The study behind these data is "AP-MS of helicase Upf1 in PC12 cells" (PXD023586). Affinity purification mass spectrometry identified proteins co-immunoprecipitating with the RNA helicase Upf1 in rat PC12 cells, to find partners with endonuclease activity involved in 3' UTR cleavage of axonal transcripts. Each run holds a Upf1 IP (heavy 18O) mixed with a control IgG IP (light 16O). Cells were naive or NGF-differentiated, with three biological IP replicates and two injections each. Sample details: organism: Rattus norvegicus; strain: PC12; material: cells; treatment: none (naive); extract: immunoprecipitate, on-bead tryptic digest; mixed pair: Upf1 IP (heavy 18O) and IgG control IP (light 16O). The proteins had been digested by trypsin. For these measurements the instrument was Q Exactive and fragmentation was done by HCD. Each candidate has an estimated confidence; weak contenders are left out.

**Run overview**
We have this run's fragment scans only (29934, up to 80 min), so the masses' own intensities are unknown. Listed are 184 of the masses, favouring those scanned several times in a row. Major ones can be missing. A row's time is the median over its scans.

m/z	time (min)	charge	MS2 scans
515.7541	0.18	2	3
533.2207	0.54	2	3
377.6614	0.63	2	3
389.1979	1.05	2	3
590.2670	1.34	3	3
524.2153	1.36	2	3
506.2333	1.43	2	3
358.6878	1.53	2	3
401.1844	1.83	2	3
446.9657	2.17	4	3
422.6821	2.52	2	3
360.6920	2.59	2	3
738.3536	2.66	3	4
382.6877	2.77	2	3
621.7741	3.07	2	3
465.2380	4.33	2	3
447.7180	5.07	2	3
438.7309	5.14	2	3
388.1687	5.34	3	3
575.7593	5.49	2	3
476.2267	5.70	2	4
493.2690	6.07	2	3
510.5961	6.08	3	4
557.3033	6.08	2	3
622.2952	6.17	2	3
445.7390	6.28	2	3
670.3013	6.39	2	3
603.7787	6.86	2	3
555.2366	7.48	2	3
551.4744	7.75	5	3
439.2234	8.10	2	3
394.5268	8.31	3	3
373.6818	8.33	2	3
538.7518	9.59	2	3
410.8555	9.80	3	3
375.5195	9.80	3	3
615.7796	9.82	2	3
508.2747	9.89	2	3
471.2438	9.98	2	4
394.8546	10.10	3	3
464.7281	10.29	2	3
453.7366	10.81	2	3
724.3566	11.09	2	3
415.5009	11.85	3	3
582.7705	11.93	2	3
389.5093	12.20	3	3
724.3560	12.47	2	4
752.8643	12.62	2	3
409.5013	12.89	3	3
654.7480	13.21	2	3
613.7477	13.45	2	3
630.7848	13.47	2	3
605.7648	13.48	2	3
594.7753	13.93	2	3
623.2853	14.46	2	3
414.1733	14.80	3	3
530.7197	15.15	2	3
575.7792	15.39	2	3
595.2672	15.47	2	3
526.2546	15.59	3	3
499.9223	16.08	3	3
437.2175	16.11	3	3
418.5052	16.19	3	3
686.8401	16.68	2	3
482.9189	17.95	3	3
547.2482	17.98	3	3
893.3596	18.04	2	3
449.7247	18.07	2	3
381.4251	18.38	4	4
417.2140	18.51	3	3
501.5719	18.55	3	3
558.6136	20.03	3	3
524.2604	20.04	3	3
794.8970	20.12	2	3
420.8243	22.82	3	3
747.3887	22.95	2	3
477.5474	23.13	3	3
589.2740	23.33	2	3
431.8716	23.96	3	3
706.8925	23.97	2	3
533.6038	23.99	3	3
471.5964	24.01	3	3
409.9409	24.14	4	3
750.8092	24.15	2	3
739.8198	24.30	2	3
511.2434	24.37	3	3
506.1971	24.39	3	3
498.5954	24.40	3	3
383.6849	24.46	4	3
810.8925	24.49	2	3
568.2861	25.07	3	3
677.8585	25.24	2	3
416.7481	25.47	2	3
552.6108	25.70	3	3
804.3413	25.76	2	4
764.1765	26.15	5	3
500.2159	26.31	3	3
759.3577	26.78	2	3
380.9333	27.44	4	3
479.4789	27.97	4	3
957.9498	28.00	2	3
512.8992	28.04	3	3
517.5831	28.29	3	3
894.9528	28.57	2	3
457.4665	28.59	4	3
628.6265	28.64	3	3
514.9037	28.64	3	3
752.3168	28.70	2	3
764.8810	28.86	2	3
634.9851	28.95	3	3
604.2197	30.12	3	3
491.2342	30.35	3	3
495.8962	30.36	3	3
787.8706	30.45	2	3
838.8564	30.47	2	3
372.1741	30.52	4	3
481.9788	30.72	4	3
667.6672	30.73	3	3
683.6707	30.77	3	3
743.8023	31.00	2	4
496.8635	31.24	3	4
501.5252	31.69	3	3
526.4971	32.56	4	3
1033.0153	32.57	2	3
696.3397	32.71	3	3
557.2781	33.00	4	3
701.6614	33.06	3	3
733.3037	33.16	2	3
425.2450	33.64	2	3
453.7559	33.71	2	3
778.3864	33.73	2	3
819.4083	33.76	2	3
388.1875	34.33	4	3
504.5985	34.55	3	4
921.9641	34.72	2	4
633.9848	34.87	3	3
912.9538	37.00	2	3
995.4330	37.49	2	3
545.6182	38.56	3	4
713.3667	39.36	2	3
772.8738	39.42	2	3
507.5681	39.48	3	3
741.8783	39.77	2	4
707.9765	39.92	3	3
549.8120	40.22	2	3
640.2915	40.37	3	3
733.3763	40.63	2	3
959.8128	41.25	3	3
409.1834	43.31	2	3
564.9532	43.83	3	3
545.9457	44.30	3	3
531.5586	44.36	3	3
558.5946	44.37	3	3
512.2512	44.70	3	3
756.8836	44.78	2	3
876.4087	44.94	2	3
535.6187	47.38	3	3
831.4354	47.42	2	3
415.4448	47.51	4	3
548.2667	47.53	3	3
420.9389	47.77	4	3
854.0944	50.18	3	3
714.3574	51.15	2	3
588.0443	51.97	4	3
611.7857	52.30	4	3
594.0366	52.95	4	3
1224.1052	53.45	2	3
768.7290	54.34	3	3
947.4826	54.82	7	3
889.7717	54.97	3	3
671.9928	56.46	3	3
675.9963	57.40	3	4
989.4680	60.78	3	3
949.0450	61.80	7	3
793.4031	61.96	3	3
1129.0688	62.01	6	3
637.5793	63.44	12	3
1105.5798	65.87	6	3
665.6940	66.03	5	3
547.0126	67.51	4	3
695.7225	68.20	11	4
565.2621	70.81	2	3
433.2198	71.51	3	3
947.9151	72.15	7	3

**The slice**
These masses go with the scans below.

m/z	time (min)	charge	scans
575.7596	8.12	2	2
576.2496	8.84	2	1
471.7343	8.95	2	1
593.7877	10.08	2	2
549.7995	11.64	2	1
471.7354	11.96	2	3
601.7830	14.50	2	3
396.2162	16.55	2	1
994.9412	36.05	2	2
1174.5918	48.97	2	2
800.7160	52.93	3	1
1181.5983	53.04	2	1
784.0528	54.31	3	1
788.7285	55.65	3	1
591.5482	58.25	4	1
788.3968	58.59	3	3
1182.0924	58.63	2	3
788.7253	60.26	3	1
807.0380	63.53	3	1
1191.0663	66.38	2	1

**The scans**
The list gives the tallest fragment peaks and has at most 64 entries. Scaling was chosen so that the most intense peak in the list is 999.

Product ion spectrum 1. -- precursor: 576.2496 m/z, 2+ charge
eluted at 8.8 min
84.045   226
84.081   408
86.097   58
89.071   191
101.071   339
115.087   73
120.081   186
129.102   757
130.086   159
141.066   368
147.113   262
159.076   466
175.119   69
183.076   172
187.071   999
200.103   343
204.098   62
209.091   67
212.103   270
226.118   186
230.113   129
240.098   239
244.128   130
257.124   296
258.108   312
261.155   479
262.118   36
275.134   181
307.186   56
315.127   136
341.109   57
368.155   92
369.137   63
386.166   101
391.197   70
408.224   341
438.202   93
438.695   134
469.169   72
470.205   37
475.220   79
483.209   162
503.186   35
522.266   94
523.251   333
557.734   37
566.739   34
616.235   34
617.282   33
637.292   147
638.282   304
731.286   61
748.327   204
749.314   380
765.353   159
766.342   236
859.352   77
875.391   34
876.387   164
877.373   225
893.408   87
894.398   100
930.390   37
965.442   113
Top candidate: ADAQQN(deam)N(deam)FNK [moderate]; ADAQQ(deam)NN(deam)FNK [very low]; ADAQQ(deam)N(deam)NFNK [very low]
The peaks do not settle the modification site.
Marked peaks for the leading candidate: imm. Q-NH3 (84.045) | imm. K-NH3 (84.081) | imm. Q (101.071) | imm. F (120.081) | y1-H2O (129.102) | y1-NH3 (130.086) | y1 (147.113) | a2 (159.076) | b2 (187.071) | internal AQ (200.103) | a3 (230.113) | b3-H2O (240.098) | y2-NH3 (244.128) | internal QQ (257.124) | b3 (258.108) | y2 (261.155) | internal FN (262.118) | internal DAQ (315.127) | b4-H2O (368.155) | b4-NH3 (369.137) | b4 (386.166) | y3-NH3 (391.197) | y3 (408.224) | y4 (523.251) | y5 (638.282) | y6-NH3 (749.314) | y6 (766.342) | y7-NH3 (877.373) | y7 (894.398) | y8 (965.442)

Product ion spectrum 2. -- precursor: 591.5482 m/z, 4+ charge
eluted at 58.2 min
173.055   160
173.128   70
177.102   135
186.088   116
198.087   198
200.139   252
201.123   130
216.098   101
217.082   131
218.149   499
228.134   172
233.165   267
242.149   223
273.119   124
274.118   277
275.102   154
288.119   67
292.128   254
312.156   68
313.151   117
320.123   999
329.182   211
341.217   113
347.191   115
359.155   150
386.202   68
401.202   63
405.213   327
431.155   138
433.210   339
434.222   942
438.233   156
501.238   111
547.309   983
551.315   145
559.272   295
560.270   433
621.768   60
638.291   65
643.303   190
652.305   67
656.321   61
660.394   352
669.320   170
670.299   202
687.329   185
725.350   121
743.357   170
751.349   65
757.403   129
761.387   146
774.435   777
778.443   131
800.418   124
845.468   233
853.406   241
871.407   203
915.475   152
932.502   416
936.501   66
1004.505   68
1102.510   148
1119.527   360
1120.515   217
Top candidate: N(deam)GFIQSLKDDPSQSANLLSEAK [very high]
Marked peaks: b2 (173.055) | internal AN (186.088) | internal QS-H2O (198.087) | y2-H2O (200.139) | y2-NH3 (201.123) | internal QS (216.098) | internal SE (217.082) | y2 (218.149) | internal NL (228.134) | internal IQ (242.149) | internal SAN (273.119) | internal SEA (288.119) | a3 (292.128) | internal PSQ (313.151) | b3 (320.123) | y3-H2O (329.182) | internal NLL (341.217) | y3 (347.191) | internal KDD (359.155) | internal SANL (386.202) | internal LSEA (401.202) | a4 (405.213) | b4 (433.210) | y4 (434.222) | y5 (547.309) | b10(2+) (560.270) | b12-H2O(2+) (643.303) | b12(2+) (652.305) | y6 (660.394) | b14-NH3(2+) (751.349) | y7-NH3 (757.403) | b7 (761.387) | y7 (774.435) | y8 (845.468) | y9-NH3 (915.475) | y9 (932.502) | b9 (1004.505) | b10-NH3 (1102.510) | b10 (1119.527)

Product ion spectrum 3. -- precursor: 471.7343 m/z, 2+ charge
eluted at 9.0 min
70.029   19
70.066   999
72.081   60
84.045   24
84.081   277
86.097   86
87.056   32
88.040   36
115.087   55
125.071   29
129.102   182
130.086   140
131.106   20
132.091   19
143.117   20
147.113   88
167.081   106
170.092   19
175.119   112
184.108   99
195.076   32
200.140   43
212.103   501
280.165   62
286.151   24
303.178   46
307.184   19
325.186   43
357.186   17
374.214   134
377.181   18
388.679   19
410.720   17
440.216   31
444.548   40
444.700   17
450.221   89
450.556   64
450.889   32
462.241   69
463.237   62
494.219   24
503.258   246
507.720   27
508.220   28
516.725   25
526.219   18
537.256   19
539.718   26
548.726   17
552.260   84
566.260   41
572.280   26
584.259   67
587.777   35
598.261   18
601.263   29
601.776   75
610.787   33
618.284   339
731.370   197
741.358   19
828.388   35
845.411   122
Top candidate: PNLN(deam)EAQR [very high]
Marked peaks: imm. P (70.066) | imm. E-H2O (84.045) | imm. L/I (86.097) | imm. N (87.056) | y1 (175.119) | a2 (184.108) | b2-NH3 (195.076) | b2 (212.103) | y2-NH3 (286.151) | y2 (303.178) | b3 (325.186) | y3-NH3 (357.186) | y3 (374.214) | b4 (440.216) | y4 (503.258) | y5-NH3 (601.263) | y5 (618.284) | y6 (731.370) | y7-NH3 (828.388) | y7 (845.411)

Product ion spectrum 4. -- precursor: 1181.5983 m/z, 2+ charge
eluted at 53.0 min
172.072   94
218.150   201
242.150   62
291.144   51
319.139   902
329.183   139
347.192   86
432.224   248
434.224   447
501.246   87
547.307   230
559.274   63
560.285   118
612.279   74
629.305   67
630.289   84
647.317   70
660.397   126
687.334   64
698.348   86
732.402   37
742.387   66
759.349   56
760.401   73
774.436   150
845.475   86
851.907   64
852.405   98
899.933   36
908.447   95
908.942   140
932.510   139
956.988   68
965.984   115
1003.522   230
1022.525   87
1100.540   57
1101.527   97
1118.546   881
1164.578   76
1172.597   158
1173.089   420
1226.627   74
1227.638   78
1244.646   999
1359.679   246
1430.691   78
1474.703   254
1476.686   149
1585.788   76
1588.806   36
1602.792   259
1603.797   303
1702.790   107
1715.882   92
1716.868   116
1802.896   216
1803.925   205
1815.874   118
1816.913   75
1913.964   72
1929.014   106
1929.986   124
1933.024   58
Relative to scan 2, this peptide measures about 0.98 Da lighter. Recurring here: that scan's y2, y3, y4, y5, y6, y7, y8 and y9. Shifted by that mass: that scan's b2 to 172.072, b3 to 319.139, b4 to 432.224, b7 to 760.401, b9 to 1003.522.
Top candidate: NGFIQSLKDDPSQSANLLSEAK [very high]
Marked peaks: b2 (172.072) | y2 (218.150) | internal IQ (242.150) | a3 (291.144) | b3 (319.139) | y3-H2O (329.183) | y3 (347.192) | b4 (432.224) | y4 (434.224) | y5 (547.307) | b5 (560.285) | b6-H2O (629.305) | b6-NH3 (630.289) | b6 (647.317) | y6 (660.397) | a7 (732.402) | b7-H2O (742.387) | b7 (760.401) | y7 (774.436) | y8 (845.475) | b16(2+) (851.907) | b16(2+) 13C (852.405) | b17-NH3(2+) (899.933) | b17(2+) (908.447) | b17(2+) 13C (908.942) | y9 (932.510) | y18-H2O(2+) (956.988) | y18(2+) (965.984) | b9 (1003.522) | y19(2+) (1022.525) | b10-H2O (1100.540) | b10-NH3 (1101.527) | b10 (1118.546) | prec-H2O(2+) (1172.597) | prec-NH3(2+) (1173.089) | y12-H2O (1226.627) | y12-NH3 (1227.638) | y12 (1244.646) | y13 (1359.679) | b13 (1430.691) | y14 (1474.703) | y15-NH3 (1585.788) | y15 (1602.792) | y15 13C (1603.797) | b16 (1702.790) | y16 (1715.882) | y17 (1802.896) | b17 (1815.874) | y18-NH3 (1913.964)

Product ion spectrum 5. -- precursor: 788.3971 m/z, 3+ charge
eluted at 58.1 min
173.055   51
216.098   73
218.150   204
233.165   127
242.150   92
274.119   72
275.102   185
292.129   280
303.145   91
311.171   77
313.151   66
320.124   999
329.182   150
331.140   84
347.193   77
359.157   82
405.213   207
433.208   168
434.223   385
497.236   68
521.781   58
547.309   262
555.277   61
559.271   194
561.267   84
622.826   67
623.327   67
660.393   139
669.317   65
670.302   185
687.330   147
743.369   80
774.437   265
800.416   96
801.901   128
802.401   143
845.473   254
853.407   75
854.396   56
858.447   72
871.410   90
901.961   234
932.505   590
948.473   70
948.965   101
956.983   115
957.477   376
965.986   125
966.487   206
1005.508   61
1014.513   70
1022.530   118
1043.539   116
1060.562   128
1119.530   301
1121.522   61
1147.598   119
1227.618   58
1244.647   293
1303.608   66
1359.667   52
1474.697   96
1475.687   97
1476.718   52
The same neutral mass as scan 2, at another charge and at about the same time. Shared peaks include that scan's y2, y3, y4, y5, y6, y7, y8 and y9.
Top candidate: N(deam)GFIQSLKDDPSQSANLLSEAK [very high]
Marked peaks: b2 (173.055) | internal QS (216.098) | y2 (218.150) | internal IQ (242.150) | a3 (292.129) | internal PSQ (313.151) | b3 (320.124) | y3-H2O (329.182) | y3 (347.193) | internal KDD (359.157) | a4 (405.213) | b4 (433.208) | y4 (434.223) | y10-H2O(2+) (521.781) | y5 (547.309) | b5 (561.267) | y12(2+) (622.826) | y12(2+) 13C (623.327) | y6 (660.393) | b7-H2O (743.369) | y7 (774.437) | y15(2+) (801.901) | y15(2+) 13C (802.401) | y8 (845.473) | y16(2+) (858.447) | y17(2+) (901.961) | y9 (932.505) | y18-NH3(2+) (957.477) | y18(2+) (965.986) | y18(2+) 13C (966.487) | y19(2+) (1022.530) | y10-NH3 (1043.539) | y10 (1060.562) | b10 (1119.530) | y11 (1147.598) | y12-NH3 (1227.618) | y12 (1244.647) | b12 (1303.608) | y13 (1359.667) | y14 (1474.697)

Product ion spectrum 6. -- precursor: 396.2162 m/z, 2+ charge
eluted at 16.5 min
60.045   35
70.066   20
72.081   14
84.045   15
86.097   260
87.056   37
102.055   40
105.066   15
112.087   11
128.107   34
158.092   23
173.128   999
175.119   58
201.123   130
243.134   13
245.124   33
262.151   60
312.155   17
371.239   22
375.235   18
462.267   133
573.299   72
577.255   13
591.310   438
Top candidate: SIESLSR [moderate]; SLESLSR [very low]
I/L variants: identical fragment masses.
Marked peaks for the leading candidate: a1 (60.045) | imm. E-H2O (84.045) | imm. L/I (86.097) | imm. E (102.055) | imm. R-NH3 (112.087) | y1-NH3 (158.092) | a2 (173.128) | y1 (175.119) | b2 (201.123) | internal IE (243.134) | y2-NH3 (245.124) | y2 (262.151) | b3-H2O (312.155) | y3 (375.235) | y4 (462.267) | y5-H2O (573.299) | y5 (591.310)

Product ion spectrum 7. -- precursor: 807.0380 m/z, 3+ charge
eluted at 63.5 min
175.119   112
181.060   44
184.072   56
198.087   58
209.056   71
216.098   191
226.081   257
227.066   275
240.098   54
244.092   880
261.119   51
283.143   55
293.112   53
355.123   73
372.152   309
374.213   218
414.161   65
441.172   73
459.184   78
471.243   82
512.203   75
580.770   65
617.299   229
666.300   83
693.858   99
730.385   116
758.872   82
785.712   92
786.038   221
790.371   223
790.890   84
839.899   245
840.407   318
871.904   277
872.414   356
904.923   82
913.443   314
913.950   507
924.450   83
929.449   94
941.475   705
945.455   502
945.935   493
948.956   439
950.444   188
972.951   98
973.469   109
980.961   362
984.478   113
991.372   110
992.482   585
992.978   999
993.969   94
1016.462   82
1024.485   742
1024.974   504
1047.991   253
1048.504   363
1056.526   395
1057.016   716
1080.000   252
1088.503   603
Top candidate: DQQSAFYEILNM(ox)PNLNEAQR and a sodium ion in place of a proton (+21.982 Da), position not fixed by the fragments [high]
Marked peaks: y1 (175.119) | a2 (216.098) | b2-H2O (226.081) | b2-NH3 (227.066) | b2 (244.092) | b3-NH3 (355.123) | b3 (372.152) | y3 (374.213) | b4-H2O (441.172) | b4 (459.184) | y8(2+) (471.243) | b5-H2O (512.203) | y5 (617.299) | y6 (730.385) | y13(2+) (790.371) | y14(2+) (871.904) | y15-CH4SO(2+) (913.443) | y15-CH4SO(2+) 13C (913.950) | y8-NH3 (924.450) | y8 (941.475) | y15(2+) (945.455) | y16-CH4SO(2+) (948.956) | y16(2+) (980.961) | b8 (991.372) | y17-CH4SO(2+) (992.482) | y17-CH4SO(2+) 13C (992.978) | y17(2+) (1024.485) | y18-NH3(2+) (1080.000) | y9 (1088.503)

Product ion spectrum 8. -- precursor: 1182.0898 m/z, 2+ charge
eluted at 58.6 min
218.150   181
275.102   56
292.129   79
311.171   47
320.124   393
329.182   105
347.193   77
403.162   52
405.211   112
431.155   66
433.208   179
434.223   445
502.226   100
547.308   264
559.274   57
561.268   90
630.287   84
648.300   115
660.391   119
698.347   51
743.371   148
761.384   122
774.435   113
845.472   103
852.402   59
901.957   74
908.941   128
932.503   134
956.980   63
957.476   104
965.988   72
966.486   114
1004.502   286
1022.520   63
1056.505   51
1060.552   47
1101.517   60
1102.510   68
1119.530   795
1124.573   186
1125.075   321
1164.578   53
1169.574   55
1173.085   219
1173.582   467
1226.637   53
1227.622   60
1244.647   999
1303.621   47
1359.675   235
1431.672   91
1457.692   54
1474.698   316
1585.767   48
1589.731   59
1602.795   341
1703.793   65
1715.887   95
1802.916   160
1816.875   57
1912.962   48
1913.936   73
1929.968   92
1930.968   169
Same neutral mass as scan 2, in a different charge state and at about the same time. Recurring here: that scan's y2, y3, y4, y5, y6, y7, y8 and y9.
Top candidate: N(deam)GFIQSLKDDPSQSANLLSEAK [very high]
Marked peaks: y2 (218.150) | a3 (292.129) | b3 (320.124) | y3-H2O (329.182) | y3 (347.193) | a4 (405.211) | b4 (433.208) | y4 (434.223) | y5 (547.308) | b5 (561.268) | b6-H2O (630.287) | b6 (648.300) | y6 (660.391) | b7-H2O (743.371) | b7 (761.384) | y7 (774.435) | y8 (845.472) | b16(2+) (852.402) | y17(2+) (901.957) | b17(2+) (908.941) | y9 (932.503) | y18-NH3(2+) (957.476) | y18(2+) (965.988) | y18(2+) 13C (966.486) | b9 (1004.502) | y19(2+) (1022.520) | y10 (1060.552) | b10-H2O (1101.517) | b10-NH3 (1102.510) | b10 (1119.530) | y21(2+) (1124.573) | y21(2+) 13C (1125.075) | prec-H2O(2+) (1173.085) | prec-NH3(2+) (1173.582) | y12-H2O (1226.637) | y12-NH3 (1227.622) | y12 (1244.647) | b12 (1303.621) | y13 (1359.675) | b13 (1431.672) | y14 (1474.698) | y15-NH3 (1585.767) | b15 (1589.731) | y15 (1602.795) | b16 (1703.793) | y16 (1715.887) | y17 (1802.916) | b17 (1816.875) | y18-NH3 (1913.936) | b18 (1929.968) | y18 (1930.968)

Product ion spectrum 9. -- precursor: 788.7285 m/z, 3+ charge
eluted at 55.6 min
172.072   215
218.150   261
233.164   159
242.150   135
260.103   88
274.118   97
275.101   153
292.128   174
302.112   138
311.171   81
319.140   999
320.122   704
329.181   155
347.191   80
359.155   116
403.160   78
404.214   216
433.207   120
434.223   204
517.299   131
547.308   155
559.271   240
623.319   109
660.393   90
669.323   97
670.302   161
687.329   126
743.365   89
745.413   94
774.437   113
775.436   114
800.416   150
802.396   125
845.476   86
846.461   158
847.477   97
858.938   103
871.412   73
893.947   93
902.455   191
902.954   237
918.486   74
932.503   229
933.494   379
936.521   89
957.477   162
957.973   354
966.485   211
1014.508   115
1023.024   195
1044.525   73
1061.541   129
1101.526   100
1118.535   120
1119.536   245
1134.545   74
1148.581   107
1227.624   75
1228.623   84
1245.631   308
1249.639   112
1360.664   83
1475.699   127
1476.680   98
Top candidate: NGFIQSLKDDPSQ(deam)SANLLSEAK at M+1 [low]; N(deam)GFIQSLKDDPSQ(deam)SANLLSEAK [very low]; N(deam)GFIQSLKDDPSQSAN(deam)LLSEAK [very low]
Marked peaks for the leading candidate: b2 (172.072) | y2 (218.150) | internal IQ (242.150) | b3-NH3 (302.112) | b3 (319.140) | y3-H2O (329.181) | y3 (347.191) | internal KDD (359.155) | y4 (434.223) | y5 (547.308) | y12(2+) (623.319) | y6 (660.393) | b7-NH3 (743.365) | y7 (774.437) | y7 13C (775.436) | y15(2+) (802.396) | y8 (845.476) | y16(2+) (858.938) | y17-NH3(2+) (893.947) | y17(2+) (902.455) | y17(2+) 13C (902.954) | y9 (932.503) | y18-H2O(2+) (957.477) | y18-NH3(2+) (957.973) | y18(2+) (966.485) | y19-NH3(2+) (1014.508) | y19(2+) (1023.024) | y10-NH3 (1044.525) | y10 (1061.541) | b10-NH3 (1101.526) | b10 (1118.535) | b10 13C (1119.536) | y11 (1148.581) | y12-H2O (1227.624) | y12-NH3 (1228.623) | y12 (1245.631) | y13 (1360.664) | y14 (1475.699)

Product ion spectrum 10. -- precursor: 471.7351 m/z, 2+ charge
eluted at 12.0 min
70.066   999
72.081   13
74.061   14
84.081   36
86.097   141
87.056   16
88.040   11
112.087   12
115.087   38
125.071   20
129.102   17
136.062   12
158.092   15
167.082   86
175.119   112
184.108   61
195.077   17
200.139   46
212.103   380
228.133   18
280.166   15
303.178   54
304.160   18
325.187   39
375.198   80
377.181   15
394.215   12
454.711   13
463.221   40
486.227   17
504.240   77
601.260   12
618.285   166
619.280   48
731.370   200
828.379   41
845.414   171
Same precursor as scan 3, but 3 min later. A modification may sit on another residue here, which would move the fragments between the two sites. Shared peaks include scan 3's b2, b3, y1, y5, y6 and y7.
Top candidate: PNLNEAQ(deam)R [high]
Marked peaks: imm. P (70.066) | imm. L/I (86.097) | imm. N (87.056) | imm. R-NH3 (112.087) | y1-NH3 (158.092) | y1 (175.119) | a2 (184.108) | b2-NH3 (195.077) | internal NL-CO (200.139) | b2 (212.103) | internal NL (228.133) | y2 (304.160) | b3 (325.187) | y3 (375.198) | prec-NH3(2+) (463.221) | y4-H2O (486.227) | y4 (504.240) | y5-NH3 (601.260) | y5 (618.285) | y6 (731.370) | y7-NH3 (828.379) | y7 (845.414)

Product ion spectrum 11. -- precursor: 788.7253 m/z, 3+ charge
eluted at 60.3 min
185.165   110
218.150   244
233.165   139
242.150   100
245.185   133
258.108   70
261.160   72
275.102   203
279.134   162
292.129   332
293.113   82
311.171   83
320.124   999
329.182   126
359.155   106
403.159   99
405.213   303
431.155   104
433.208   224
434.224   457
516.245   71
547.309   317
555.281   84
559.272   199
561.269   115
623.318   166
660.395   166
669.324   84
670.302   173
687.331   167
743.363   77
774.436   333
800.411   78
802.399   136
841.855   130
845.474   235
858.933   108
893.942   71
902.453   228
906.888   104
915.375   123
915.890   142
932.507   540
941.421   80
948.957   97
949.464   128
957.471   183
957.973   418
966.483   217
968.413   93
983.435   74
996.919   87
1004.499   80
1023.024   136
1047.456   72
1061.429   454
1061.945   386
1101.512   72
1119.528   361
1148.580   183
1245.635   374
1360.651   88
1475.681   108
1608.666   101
Relative to scan 5, the neutral mass is about 0.98 Da heavier. Recurring here: that scan's b10, y2, y4, y5, y6, y7, y8 and y9. Shifted by that mass, divided by the ion's charge: scan 5's y11 to 1148.580, y12 to 1245.635, y12(2+) to 623.318, y13 to 1360.651, y14 to 1475.681.
Top candidate: N(deam)GFIQSLKDDPSQ(deam)SANLLSEAK [high]
Marked peaks: y2 (218.150) | internal FI-CO (233.165) | internal IQ (242.150) | internal FI (261.160) | a3 (292.129) | b3 (320.124) | y3-H2O (329.182) | internal KDD (359.155) | a4 (405.213) | b4 (433.208) | y4 (434.224) | y5 (547.309) | b5 (561.269) | y12(2+) (623.318) | y6 (660.395) | b7-H2O (743.363) | y7 (774.436) | y15(2+) (802.399) | y8 (845.474) | y16(2+) (858.933) | y17-NH3(2+) (893.942) | y17(2+) (902.453) | y9 (932.507) | b18-NH3(2+) (957.471) | y18-NH3(2+) (957.973) | y18(2+) (966.483) | b9 (1004.499) | y19(2+) (1023.024) | b10-H2O (1101.512) | b10 (1119.528) | y11 (1148.580) | y12 (1245.635) | y13 (1360.651) | y14 (1475.681)

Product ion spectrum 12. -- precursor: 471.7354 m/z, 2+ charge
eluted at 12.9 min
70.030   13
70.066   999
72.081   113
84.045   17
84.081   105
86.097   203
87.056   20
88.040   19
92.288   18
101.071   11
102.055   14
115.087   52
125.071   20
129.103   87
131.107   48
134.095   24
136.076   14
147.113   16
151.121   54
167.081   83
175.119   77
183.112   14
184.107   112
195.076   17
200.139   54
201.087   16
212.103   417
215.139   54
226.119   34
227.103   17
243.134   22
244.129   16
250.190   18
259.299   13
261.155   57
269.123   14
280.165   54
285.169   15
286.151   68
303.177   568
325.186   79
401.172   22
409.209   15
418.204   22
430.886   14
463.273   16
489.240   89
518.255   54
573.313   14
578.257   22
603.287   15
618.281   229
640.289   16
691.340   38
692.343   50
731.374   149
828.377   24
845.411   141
Same precursor as scan 10. A modification may sit on another residue here, which would move the fragments between the two sites. Shared peaks include scan 10's b2, b3, y1, y5, y6 and y7.
Top candidate: PNLN(deam)EAQR [high]
Marked peaks: imm. P (70.066) | imm. E-H2O (84.045) | imm. L/I (86.097) | imm. N (87.056) | imm. Q (101.071) | imm. E (102.055) | y1 (175.119) | a2 (184.107) | b2-NH3 (195.076) | internal EA (201.087) | b2 (212.103) | y2-H2O (285.169) | y2-NH3 (286.151) | y2 (303.177) | b3 (325.186) | y5 (618.281) | b6 (640.289) | y6 (731.374) | y7-NH3 (828.377) | y7 (845.411)

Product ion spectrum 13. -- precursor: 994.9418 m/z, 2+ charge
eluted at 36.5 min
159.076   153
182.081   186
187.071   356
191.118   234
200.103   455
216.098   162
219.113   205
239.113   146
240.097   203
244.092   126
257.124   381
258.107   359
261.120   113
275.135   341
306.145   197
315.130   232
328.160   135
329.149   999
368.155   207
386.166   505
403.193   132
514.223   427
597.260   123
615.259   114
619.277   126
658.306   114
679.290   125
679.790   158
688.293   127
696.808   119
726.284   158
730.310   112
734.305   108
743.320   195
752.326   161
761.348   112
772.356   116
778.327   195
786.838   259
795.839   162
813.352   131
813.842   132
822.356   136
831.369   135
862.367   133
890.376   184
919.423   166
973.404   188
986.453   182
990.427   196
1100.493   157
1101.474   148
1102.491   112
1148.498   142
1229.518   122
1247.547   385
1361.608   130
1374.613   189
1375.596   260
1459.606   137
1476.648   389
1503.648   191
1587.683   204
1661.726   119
Top candidate: ADAQQNNFNKDQQSAFY [very high]
Marked peaks: a2 (159.076) | y1 (182.081) | b2 (187.071) | internal AF-CO (191.118) | internal AQ (200.103) | internal QS (216.098) | internal AF (219.113) | b3-H2O (240.097) | internal DQ (244.092) | internal QQ (257.124) | b3 (258.107) | internal SAF (306.145) | internal DAQ (315.130) | internal AQQ (328.160) | y2 (329.149) | b4-H2O (368.155) | b4 (386.166) | b5 (514.223) | y5-H2O (597.260) | b11-NH3(2+) (615.259) | b12-NH3(2+) (679.290) | b12-NH3(2+) 13C (679.790) | b13-NH3(2+) (743.320) | b14-NH3(2+) (786.838) | b15-NH3(2+) (822.356) | y8 (986.453) | y9 (1100.493) | b11-NH3 (1229.518) | y11 (1361.608)

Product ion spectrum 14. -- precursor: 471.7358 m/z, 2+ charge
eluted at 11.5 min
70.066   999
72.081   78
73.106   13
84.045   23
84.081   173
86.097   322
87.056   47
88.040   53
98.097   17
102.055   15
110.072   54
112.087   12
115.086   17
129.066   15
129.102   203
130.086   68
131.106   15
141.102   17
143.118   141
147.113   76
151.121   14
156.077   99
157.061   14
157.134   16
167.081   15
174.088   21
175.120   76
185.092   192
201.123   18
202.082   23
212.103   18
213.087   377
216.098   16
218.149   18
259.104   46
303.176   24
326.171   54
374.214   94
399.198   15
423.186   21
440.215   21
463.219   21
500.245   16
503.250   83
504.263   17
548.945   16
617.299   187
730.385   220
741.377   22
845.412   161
Same precursor as scan 12. A modification may sit on another residue here, which would move the fragments between the two sites. Recurring here: scan 12's y1, y2 and y7.
Top candidate: PN(deam)LNEAQR [very high]
Marked peaks: imm. P (70.066) | imm. E-H2O (84.045) | imm. L/I (86.097) | imm. N (87.056) | imm. E (102.055) | imm. R-NH3 (112.087) | y1 (175.120) | a2 (185.092) | b2 (213.087) | y2 (303.176) | b3 (326.171) | y3 (374.214) | b4-NH3 (423.186) | b4 (440.215) | prec-NH3(2+) (463.219) | y5 (617.299) | y6 (730.385) | y7 (845.412)

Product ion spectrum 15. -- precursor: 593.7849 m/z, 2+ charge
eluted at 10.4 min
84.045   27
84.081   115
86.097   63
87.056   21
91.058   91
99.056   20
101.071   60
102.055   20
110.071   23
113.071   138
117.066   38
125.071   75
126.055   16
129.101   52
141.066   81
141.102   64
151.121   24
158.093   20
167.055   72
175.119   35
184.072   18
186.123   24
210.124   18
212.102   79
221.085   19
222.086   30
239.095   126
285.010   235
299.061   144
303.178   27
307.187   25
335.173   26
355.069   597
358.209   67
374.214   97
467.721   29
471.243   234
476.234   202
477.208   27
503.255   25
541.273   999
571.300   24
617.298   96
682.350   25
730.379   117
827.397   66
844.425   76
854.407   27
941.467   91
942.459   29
Against scan 14, the neutral mass is about 244.10 Da heavier. Shared peaks include that scan's y1, y2, y3, y5 and y6.
Top candidate: NMPNLNEAQR [very high]
Marked peaks: imm. E-H2O (84.045) | imm. L/I (86.097) | a1 (87.056) | imm. Q (101.071) | imm. E (102.055) | y1-NH3 (158.093) | y1 (175.119) | y2 (303.178) | y3 (374.214) | y8(2+) (471.243) | y4 (503.255) | y5 (617.298) | y6 (730.379) | y7-NH3 (827.397) | y7 (844.425) | y8 (941.467)

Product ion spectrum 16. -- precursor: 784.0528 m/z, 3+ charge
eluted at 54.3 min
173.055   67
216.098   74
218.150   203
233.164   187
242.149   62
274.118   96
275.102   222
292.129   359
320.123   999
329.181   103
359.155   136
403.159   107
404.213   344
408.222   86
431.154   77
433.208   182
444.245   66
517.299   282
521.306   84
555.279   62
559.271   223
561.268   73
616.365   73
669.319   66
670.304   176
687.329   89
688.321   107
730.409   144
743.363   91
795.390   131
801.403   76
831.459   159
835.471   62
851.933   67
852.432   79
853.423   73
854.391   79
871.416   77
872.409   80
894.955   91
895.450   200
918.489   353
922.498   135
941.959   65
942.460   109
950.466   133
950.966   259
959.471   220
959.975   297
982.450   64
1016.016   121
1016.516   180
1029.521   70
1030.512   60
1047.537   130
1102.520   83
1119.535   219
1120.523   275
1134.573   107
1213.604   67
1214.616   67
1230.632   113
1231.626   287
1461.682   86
Top candidate: N(deam)GFIQSLKDDPSQ(deam)STNVLGEAK [very high]
Marked peaks: b2 (173.055) | internal QS (216.098) | y2 (218.150) | internal IQ (242.149) | a3 (292.129) | b3 (320.123) | y3-H2O (329.181) | internal KDD (359.155) | y4 (404.213) | b4 (433.208) | internal SLKD (444.245) | y5 (517.299) | y11-NH3(2+) (559.271) | b5 (561.268) | y6 (616.365) | y7 (730.409) | b7-H2O (743.363) | y15(2+) (795.390) | y8 (831.459) | y16(2+) (851.933) | y16(2+) 13C (852.432) | y17(2+) (895.450) | y9 (918.489) | y18-H2O(2+) (950.466) | y18-NH3(2+) (950.966) | y18(2+) (959.471) | y18(2+) 13C (959.975) | y19(2+) (1016.016) | y19(2+) 13C (1016.516) | y10-H2O (1029.521) | y10-NH3 (1030.512) | y10 (1047.537) | b21(2+) (1102.520) | b10 (1119.535) | y11 (1134.573) | y12-H2O (1213.604) | y12-H2O 13C (1214.616) | y12 (1231.626) | y14 (1461.682)

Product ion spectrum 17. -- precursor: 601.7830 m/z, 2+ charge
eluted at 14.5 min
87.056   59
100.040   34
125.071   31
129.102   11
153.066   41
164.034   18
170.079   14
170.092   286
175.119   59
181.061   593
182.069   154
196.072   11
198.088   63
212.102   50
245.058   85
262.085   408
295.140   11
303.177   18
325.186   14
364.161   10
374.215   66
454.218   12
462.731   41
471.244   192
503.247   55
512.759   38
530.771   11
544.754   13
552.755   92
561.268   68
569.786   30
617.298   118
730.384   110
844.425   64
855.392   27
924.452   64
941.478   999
Compared with scan 15, this peptide measures about 16.00 Da heavier. The peaks in common include that scan's y1, y2, y3, y5, y6, y7, y8 and y8(2+).
Top candidate: NM(ox)PNLNEAQR [very high]
Marked peaks: a1 (87.056) | y1 (175.119) | b2-CH4SO (198.088) | internal PN (212.102) | b2-NH3 (245.058) | b2 (262.085) | b3-CH4SO (295.140) | y2 (303.177) | internal PNL (325.186) | y3 (374.215) | y8-NH3(2+) (462.731) | y8(2+) (471.244) | prec-CH4SO(2+) (569.786) | y5 (617.298) | y6 (730.384) | y7 (844.425) | y8-NH3 (924.452) | y8 (941.478)

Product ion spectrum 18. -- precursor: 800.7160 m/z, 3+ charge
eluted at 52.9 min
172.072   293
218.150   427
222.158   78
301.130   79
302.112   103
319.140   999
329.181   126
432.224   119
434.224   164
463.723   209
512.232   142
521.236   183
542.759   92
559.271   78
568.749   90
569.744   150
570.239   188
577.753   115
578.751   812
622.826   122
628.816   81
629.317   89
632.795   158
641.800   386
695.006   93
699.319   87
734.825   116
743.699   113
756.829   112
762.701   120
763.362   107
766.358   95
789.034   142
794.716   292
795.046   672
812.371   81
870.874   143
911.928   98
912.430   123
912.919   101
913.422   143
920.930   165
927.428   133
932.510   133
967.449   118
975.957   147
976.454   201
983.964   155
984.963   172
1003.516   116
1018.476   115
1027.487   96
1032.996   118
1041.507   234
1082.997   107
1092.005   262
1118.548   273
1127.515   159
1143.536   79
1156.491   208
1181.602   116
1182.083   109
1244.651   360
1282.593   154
Against scan 4, the neutral mass is about 37.94 Da heavier. Recurring here: scan 4's b2, b3, b4, y2, y4, y9 and y12. Shifted by that mass, divided by the ion's charge: scan 4's b10 to 1156.491, b16(2+) to 870.874, b17(2+) to 927.428, y18(2+) to 984.963, y19(2+) to 1041.507.
Top candidate: NGFIQSLKDDPSQSANLLSEAK and a calcium ion in place of two protons (+37.947 Da), position not fixed by the fragments [high]
Marked peaks: b2 (172.072) | y2 (218.150) | b3-H2O (301.130) | b3-NH3 (302.112) | b3 (319.140) | y3-H2O (329.181) | b4 (432.224) | y4 (434.224) | b9-H2O(2+) (512.232) | b9(2+) (521.236) | b10-H2O(2+) (569.744) | b10-NH3(2+) (570.239) | b10(2+) (578.751) | y12(2+) (622.826) | b13(2+) (734.825) | y20(3+) (743.699) | y14(2+) (756.829) | y21(3+) (762.701) | prec-H2O(3+) (794.716) | prec-NH3(3+) (795.046) | y15-NH3(2+) (812.371) | b16(2+) (870.874) | y17-H2O(2+) (911.928) | y17-NH3(2+) (912.430) | y17(2+) (920.930) | b17(2+) (927.428) | y9 (932.510) | y18-H2O(2+) (975.957) | y18-NH3(2+) (976.454) | b18(2+) (983.964) | y18(2+) (984.963) | b19-H2O(2+) (1018.476) | b19(2+) (1027.487) | y19-NH3(2+) (1032.996) | y19(2+) (1041.507) | b20-H2O(2+) (1082.997) | b20(2+) (1092.005) | b21(2+) (1127.515) | y21(2+) (1143.536) | b10 (1156.491) | y12 (1244.651)

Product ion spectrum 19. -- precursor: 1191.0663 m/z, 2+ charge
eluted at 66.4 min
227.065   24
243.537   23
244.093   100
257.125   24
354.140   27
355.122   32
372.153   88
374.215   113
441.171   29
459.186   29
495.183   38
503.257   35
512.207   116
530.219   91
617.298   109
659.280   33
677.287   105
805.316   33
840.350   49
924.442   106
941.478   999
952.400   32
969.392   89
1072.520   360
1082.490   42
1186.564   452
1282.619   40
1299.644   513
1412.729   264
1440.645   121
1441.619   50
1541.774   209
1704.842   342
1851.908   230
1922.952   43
Relative to scan 15, this peptide measures about 1194.56 Da heavier. Recurring here: that scan's y3, y4, y5 and y8.
Top candidate: DQQSAFYEILNMPNLNEAQR [very high]
Marked peaks: b2-NH3 (227.065) | b2 (244.093) | internal QQ (257.125) | b3-H2O (354.140) | b3-NH3 (355.122) | b3 (372.153) | y3 (374.215) | b4-H2O (441.171) | b4 (459.186) | y4 (503.257) | b5-H2O (512.207) | b5 (530.219) | y5 (617.298) | b6-H2O (659.280) | b6 (677.287) | b7 (840.350) | y8-NH3 (924.442) | y8 (941.478) | b8 (969.392) | y9 (1072.520) | b9 (1082.490) | y10 (1186.564) | y11-NH3 (1282.619) | y11 (1299.644) | y12 (1412.729) | b12 (1440.645) | y13 (1541.774) | y14 (1704.842) | y15 (1851.908) | y16 (1922.952)

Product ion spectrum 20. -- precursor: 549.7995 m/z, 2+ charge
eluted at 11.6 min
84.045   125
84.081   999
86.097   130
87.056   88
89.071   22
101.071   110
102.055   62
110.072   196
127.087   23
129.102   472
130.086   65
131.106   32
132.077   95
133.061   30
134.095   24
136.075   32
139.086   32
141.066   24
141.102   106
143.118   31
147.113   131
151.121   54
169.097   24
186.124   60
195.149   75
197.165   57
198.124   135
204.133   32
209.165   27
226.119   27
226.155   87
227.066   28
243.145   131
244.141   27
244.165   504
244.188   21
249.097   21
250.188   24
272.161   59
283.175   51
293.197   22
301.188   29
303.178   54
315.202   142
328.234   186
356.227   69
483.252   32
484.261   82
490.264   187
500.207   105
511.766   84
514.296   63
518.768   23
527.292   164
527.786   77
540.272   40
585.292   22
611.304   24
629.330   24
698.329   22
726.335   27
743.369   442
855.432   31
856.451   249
Top candidate: KNLNDAQAPK [very high]
Marked peaks: imm. Q-NH3 (84.045) | imm. K-NH3 (84.081) | imm. L/I (86.097) | imm. N (87.056) | imm. Q (101.071) | y1-H2O (129.102) | y1-NH3 (130.086) | y1 (147.113) | b2-NH3 (226.119) | y2-H2O (226.155) | b2 (243.145) | y2 (244.165) | y3 (315.202) | a3 (328.234) | b3 (356.227) | y5 (514.296) | b5 (585.292) | y6 (629.330) | y7-NH3 (726.335) | y7 (743.369) | b8 (855.432) | y8 (856.451)

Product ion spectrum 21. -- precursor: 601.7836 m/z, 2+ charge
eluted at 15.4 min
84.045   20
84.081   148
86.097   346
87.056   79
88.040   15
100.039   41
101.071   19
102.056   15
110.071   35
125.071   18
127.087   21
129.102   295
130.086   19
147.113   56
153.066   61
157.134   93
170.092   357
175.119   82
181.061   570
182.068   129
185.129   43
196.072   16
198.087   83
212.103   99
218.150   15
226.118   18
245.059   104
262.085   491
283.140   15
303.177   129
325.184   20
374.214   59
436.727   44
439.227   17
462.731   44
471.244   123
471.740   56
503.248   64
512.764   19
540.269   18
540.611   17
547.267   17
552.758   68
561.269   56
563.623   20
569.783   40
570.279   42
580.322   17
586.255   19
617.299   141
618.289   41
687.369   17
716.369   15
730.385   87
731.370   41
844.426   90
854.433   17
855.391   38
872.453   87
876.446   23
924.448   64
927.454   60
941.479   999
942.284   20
Same precursor as scan 17. Shared peaks include scan 17's y1, y2, y3, y5, y6, y7, y8 and y8(2+).
Top candidate: NM(ox)PNLNEAQR [very high]
Marked peaks: imm. E-H2O (84.045) | imm. L/I (86.097) | a1 (87.056) | imm. Q (101.071) | imm. E (102.056) | y1 (175.119) | b2-CH4SO (198.087) | internal PN (212.103) | b2-NH3 (245.059) | b2 (262.085) | y2 (303.177) | internal PNL (325.184) | y3 (374.214) | internal PNLN (439.227) | y8-NH3(2+) (462.731) | y8(2+) (471.244) | prec-CH4SO(2+) (569.783) | prec-CH4SO(2+) 13C (570.279) | y5 (617.299) | y6 (730.385) | y7 (844.426) | y8-NH3 (924.448) | y8 (941.479)

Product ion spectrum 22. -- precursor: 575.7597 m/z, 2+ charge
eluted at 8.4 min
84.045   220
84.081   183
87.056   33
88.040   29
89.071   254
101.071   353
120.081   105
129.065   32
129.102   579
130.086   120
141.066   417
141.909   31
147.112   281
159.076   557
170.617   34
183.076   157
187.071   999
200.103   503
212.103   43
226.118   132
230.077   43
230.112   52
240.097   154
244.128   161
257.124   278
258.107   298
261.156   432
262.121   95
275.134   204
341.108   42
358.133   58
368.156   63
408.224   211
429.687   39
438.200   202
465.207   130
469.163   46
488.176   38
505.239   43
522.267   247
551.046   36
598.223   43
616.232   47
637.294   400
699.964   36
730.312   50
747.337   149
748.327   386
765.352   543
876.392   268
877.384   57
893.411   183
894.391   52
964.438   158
Top candidate: ADAQQN(deam)NFNK [very high]
Marked peaks: imm. Q-NH3 (84.045) | imm. K-NH3 (84.081) | imm. N (87.056) | imm. D (88.040) | imm. Q (101.071) | imm. F (120.081) | y1-H2O (129.102) | y1-NH3 (130.086) | y1 (147.112) | a2 (159.076) | b2 (187.071) | internal AQ (200.103) | internal N(deam)N (230.077) | a3 (230.112) | b3-H2O (240.097) | y2-NH3 (244.128) | internal QQ (257.124) | b3 (258.107) | y2 (261.156) | internal NF (262.121) | internal QN(deam)N (358.133) | b4-H2O (368.156) | y3 (408.224) | y4-NH3 (505.239) | y4 (522.267) | y5 (637.294) | y6-NH3 (748.327) | y6 (765.352) | y7-NH3 (876.392) | y7 (893.411)

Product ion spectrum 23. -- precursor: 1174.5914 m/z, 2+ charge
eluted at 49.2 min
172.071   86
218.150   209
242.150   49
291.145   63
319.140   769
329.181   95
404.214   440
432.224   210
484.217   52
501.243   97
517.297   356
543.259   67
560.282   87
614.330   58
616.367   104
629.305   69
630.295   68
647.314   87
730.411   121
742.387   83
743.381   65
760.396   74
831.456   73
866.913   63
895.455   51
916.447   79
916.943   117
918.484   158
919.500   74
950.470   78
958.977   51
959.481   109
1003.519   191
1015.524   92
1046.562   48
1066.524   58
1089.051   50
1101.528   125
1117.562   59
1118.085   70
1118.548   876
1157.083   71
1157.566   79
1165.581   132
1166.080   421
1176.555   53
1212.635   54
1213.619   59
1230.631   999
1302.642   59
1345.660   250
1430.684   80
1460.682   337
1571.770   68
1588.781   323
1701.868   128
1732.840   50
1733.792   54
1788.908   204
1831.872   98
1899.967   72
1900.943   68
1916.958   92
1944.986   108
Relative to scan 16, this peptide measures about 1.97 Da lighter. Shared peaks include that scan's y2, y4, y5, y6, y7, y8 and y9. Moved by the same mass, divided by the ion's charge: that scan's b21(2+) to 1101.528.
Top candidate: NGFIQSLKDDPSQSTNVLGEAK [very high]
Marked peaks: b2 (172.071) | y2 (218.150) | internal IQ (242.150) | a3 (291.145) | b3 (319.140) | y3-H2O (329.181) | y4 (404.214) | b4 (432.224) | y5 (517.297) | b5-NH3 (543.259) | b5 (560.282) | y6 (616.367) | b6-H2O (629.305) | b6-NH3 (630.295) | b6 (647.314) | y7 (730.411) | b7-H2O (742.387) | b7-NH3 (743.381) | b7 (760.396) | y8 (831.456) | b16(2+) (866.913) | b17(2+) (916.447) | b17(2+) 13C (916.943) | y9 (918.484) | y18-NH3(2+) (950.470) | y18(2+) (958.977) | y18(2+) 13C (959.481) | b9 (1003.519) | y19(2+) (1015.524) | y20(2+) (1089.051) | b21(2+) (1101.528) | y21(2+) (1117.562) | b10 (1118.548) | prec-H2O(2+) (1165.581) | prec-NH3(2+) (1166.080) | y12-H2O (1212.635) | y12-NH3 (1213.619) | y12 (1230.631) | b12 (1302.642) | y13 (1345.660) | b13 (1430.684) | y14 (1460.682) | y15-NH3 (1571.770) | y15 (1588.781) | y16 (1701.868) | y17 (1788.908) | b17 (1831.872) | y18 (1916.958) | b18 (1944.986)

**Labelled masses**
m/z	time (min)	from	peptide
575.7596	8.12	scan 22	ADAQQN(deam)NFNK
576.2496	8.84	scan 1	ADAQQN(deam)N(deam)FNK (site uncertain)
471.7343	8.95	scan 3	PNLN(deam)EAQR
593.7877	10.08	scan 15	NMPNLNEAQR
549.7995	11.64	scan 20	KNLNDAQAPK
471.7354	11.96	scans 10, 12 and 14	PN(deam)LNEAQR
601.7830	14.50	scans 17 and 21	NM(ox)PNLNEAQR
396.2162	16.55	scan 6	SIESLSR (I or L uncertain)
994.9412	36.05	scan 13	ADAQQNNFNKDQQSAFY
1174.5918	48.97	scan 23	NGFIQSLKDDPSQSTNVLGEAK
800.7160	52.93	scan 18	NGFIQSLKDDPSQSANLLSEAK with a calcium ion in place of two protons (+37.947 Da) (unlocalised)
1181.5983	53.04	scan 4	NGFIQSLKDDPSQSANLLSEAK
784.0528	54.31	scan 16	N(deam)GFIQSLKDDPSQ(deam)STNVLGEAK
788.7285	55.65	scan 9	NGFIQSLKDDPSQ(deam)SANLLSEAK at M+1 (modification uncertain)
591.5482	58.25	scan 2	N(deam)GFIQSLKDDPSQSANLLSEAK
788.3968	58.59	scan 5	N(deam)GFIQSLKDDPSQSANLLSEAK
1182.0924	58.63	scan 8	N(deam)GFIQSLKDDPSQSANLLSEAK
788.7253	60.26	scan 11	N(deam)GFIQSLKDDPSQ(deam)SANLLSEAK
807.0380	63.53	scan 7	DQQSAFYEILNM(ox)PNLNEAQR with a sodium ion in place of a proton (+21.982 Da) (unlocalised)
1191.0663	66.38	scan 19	DQQSAFYEILNMPNLNEAQR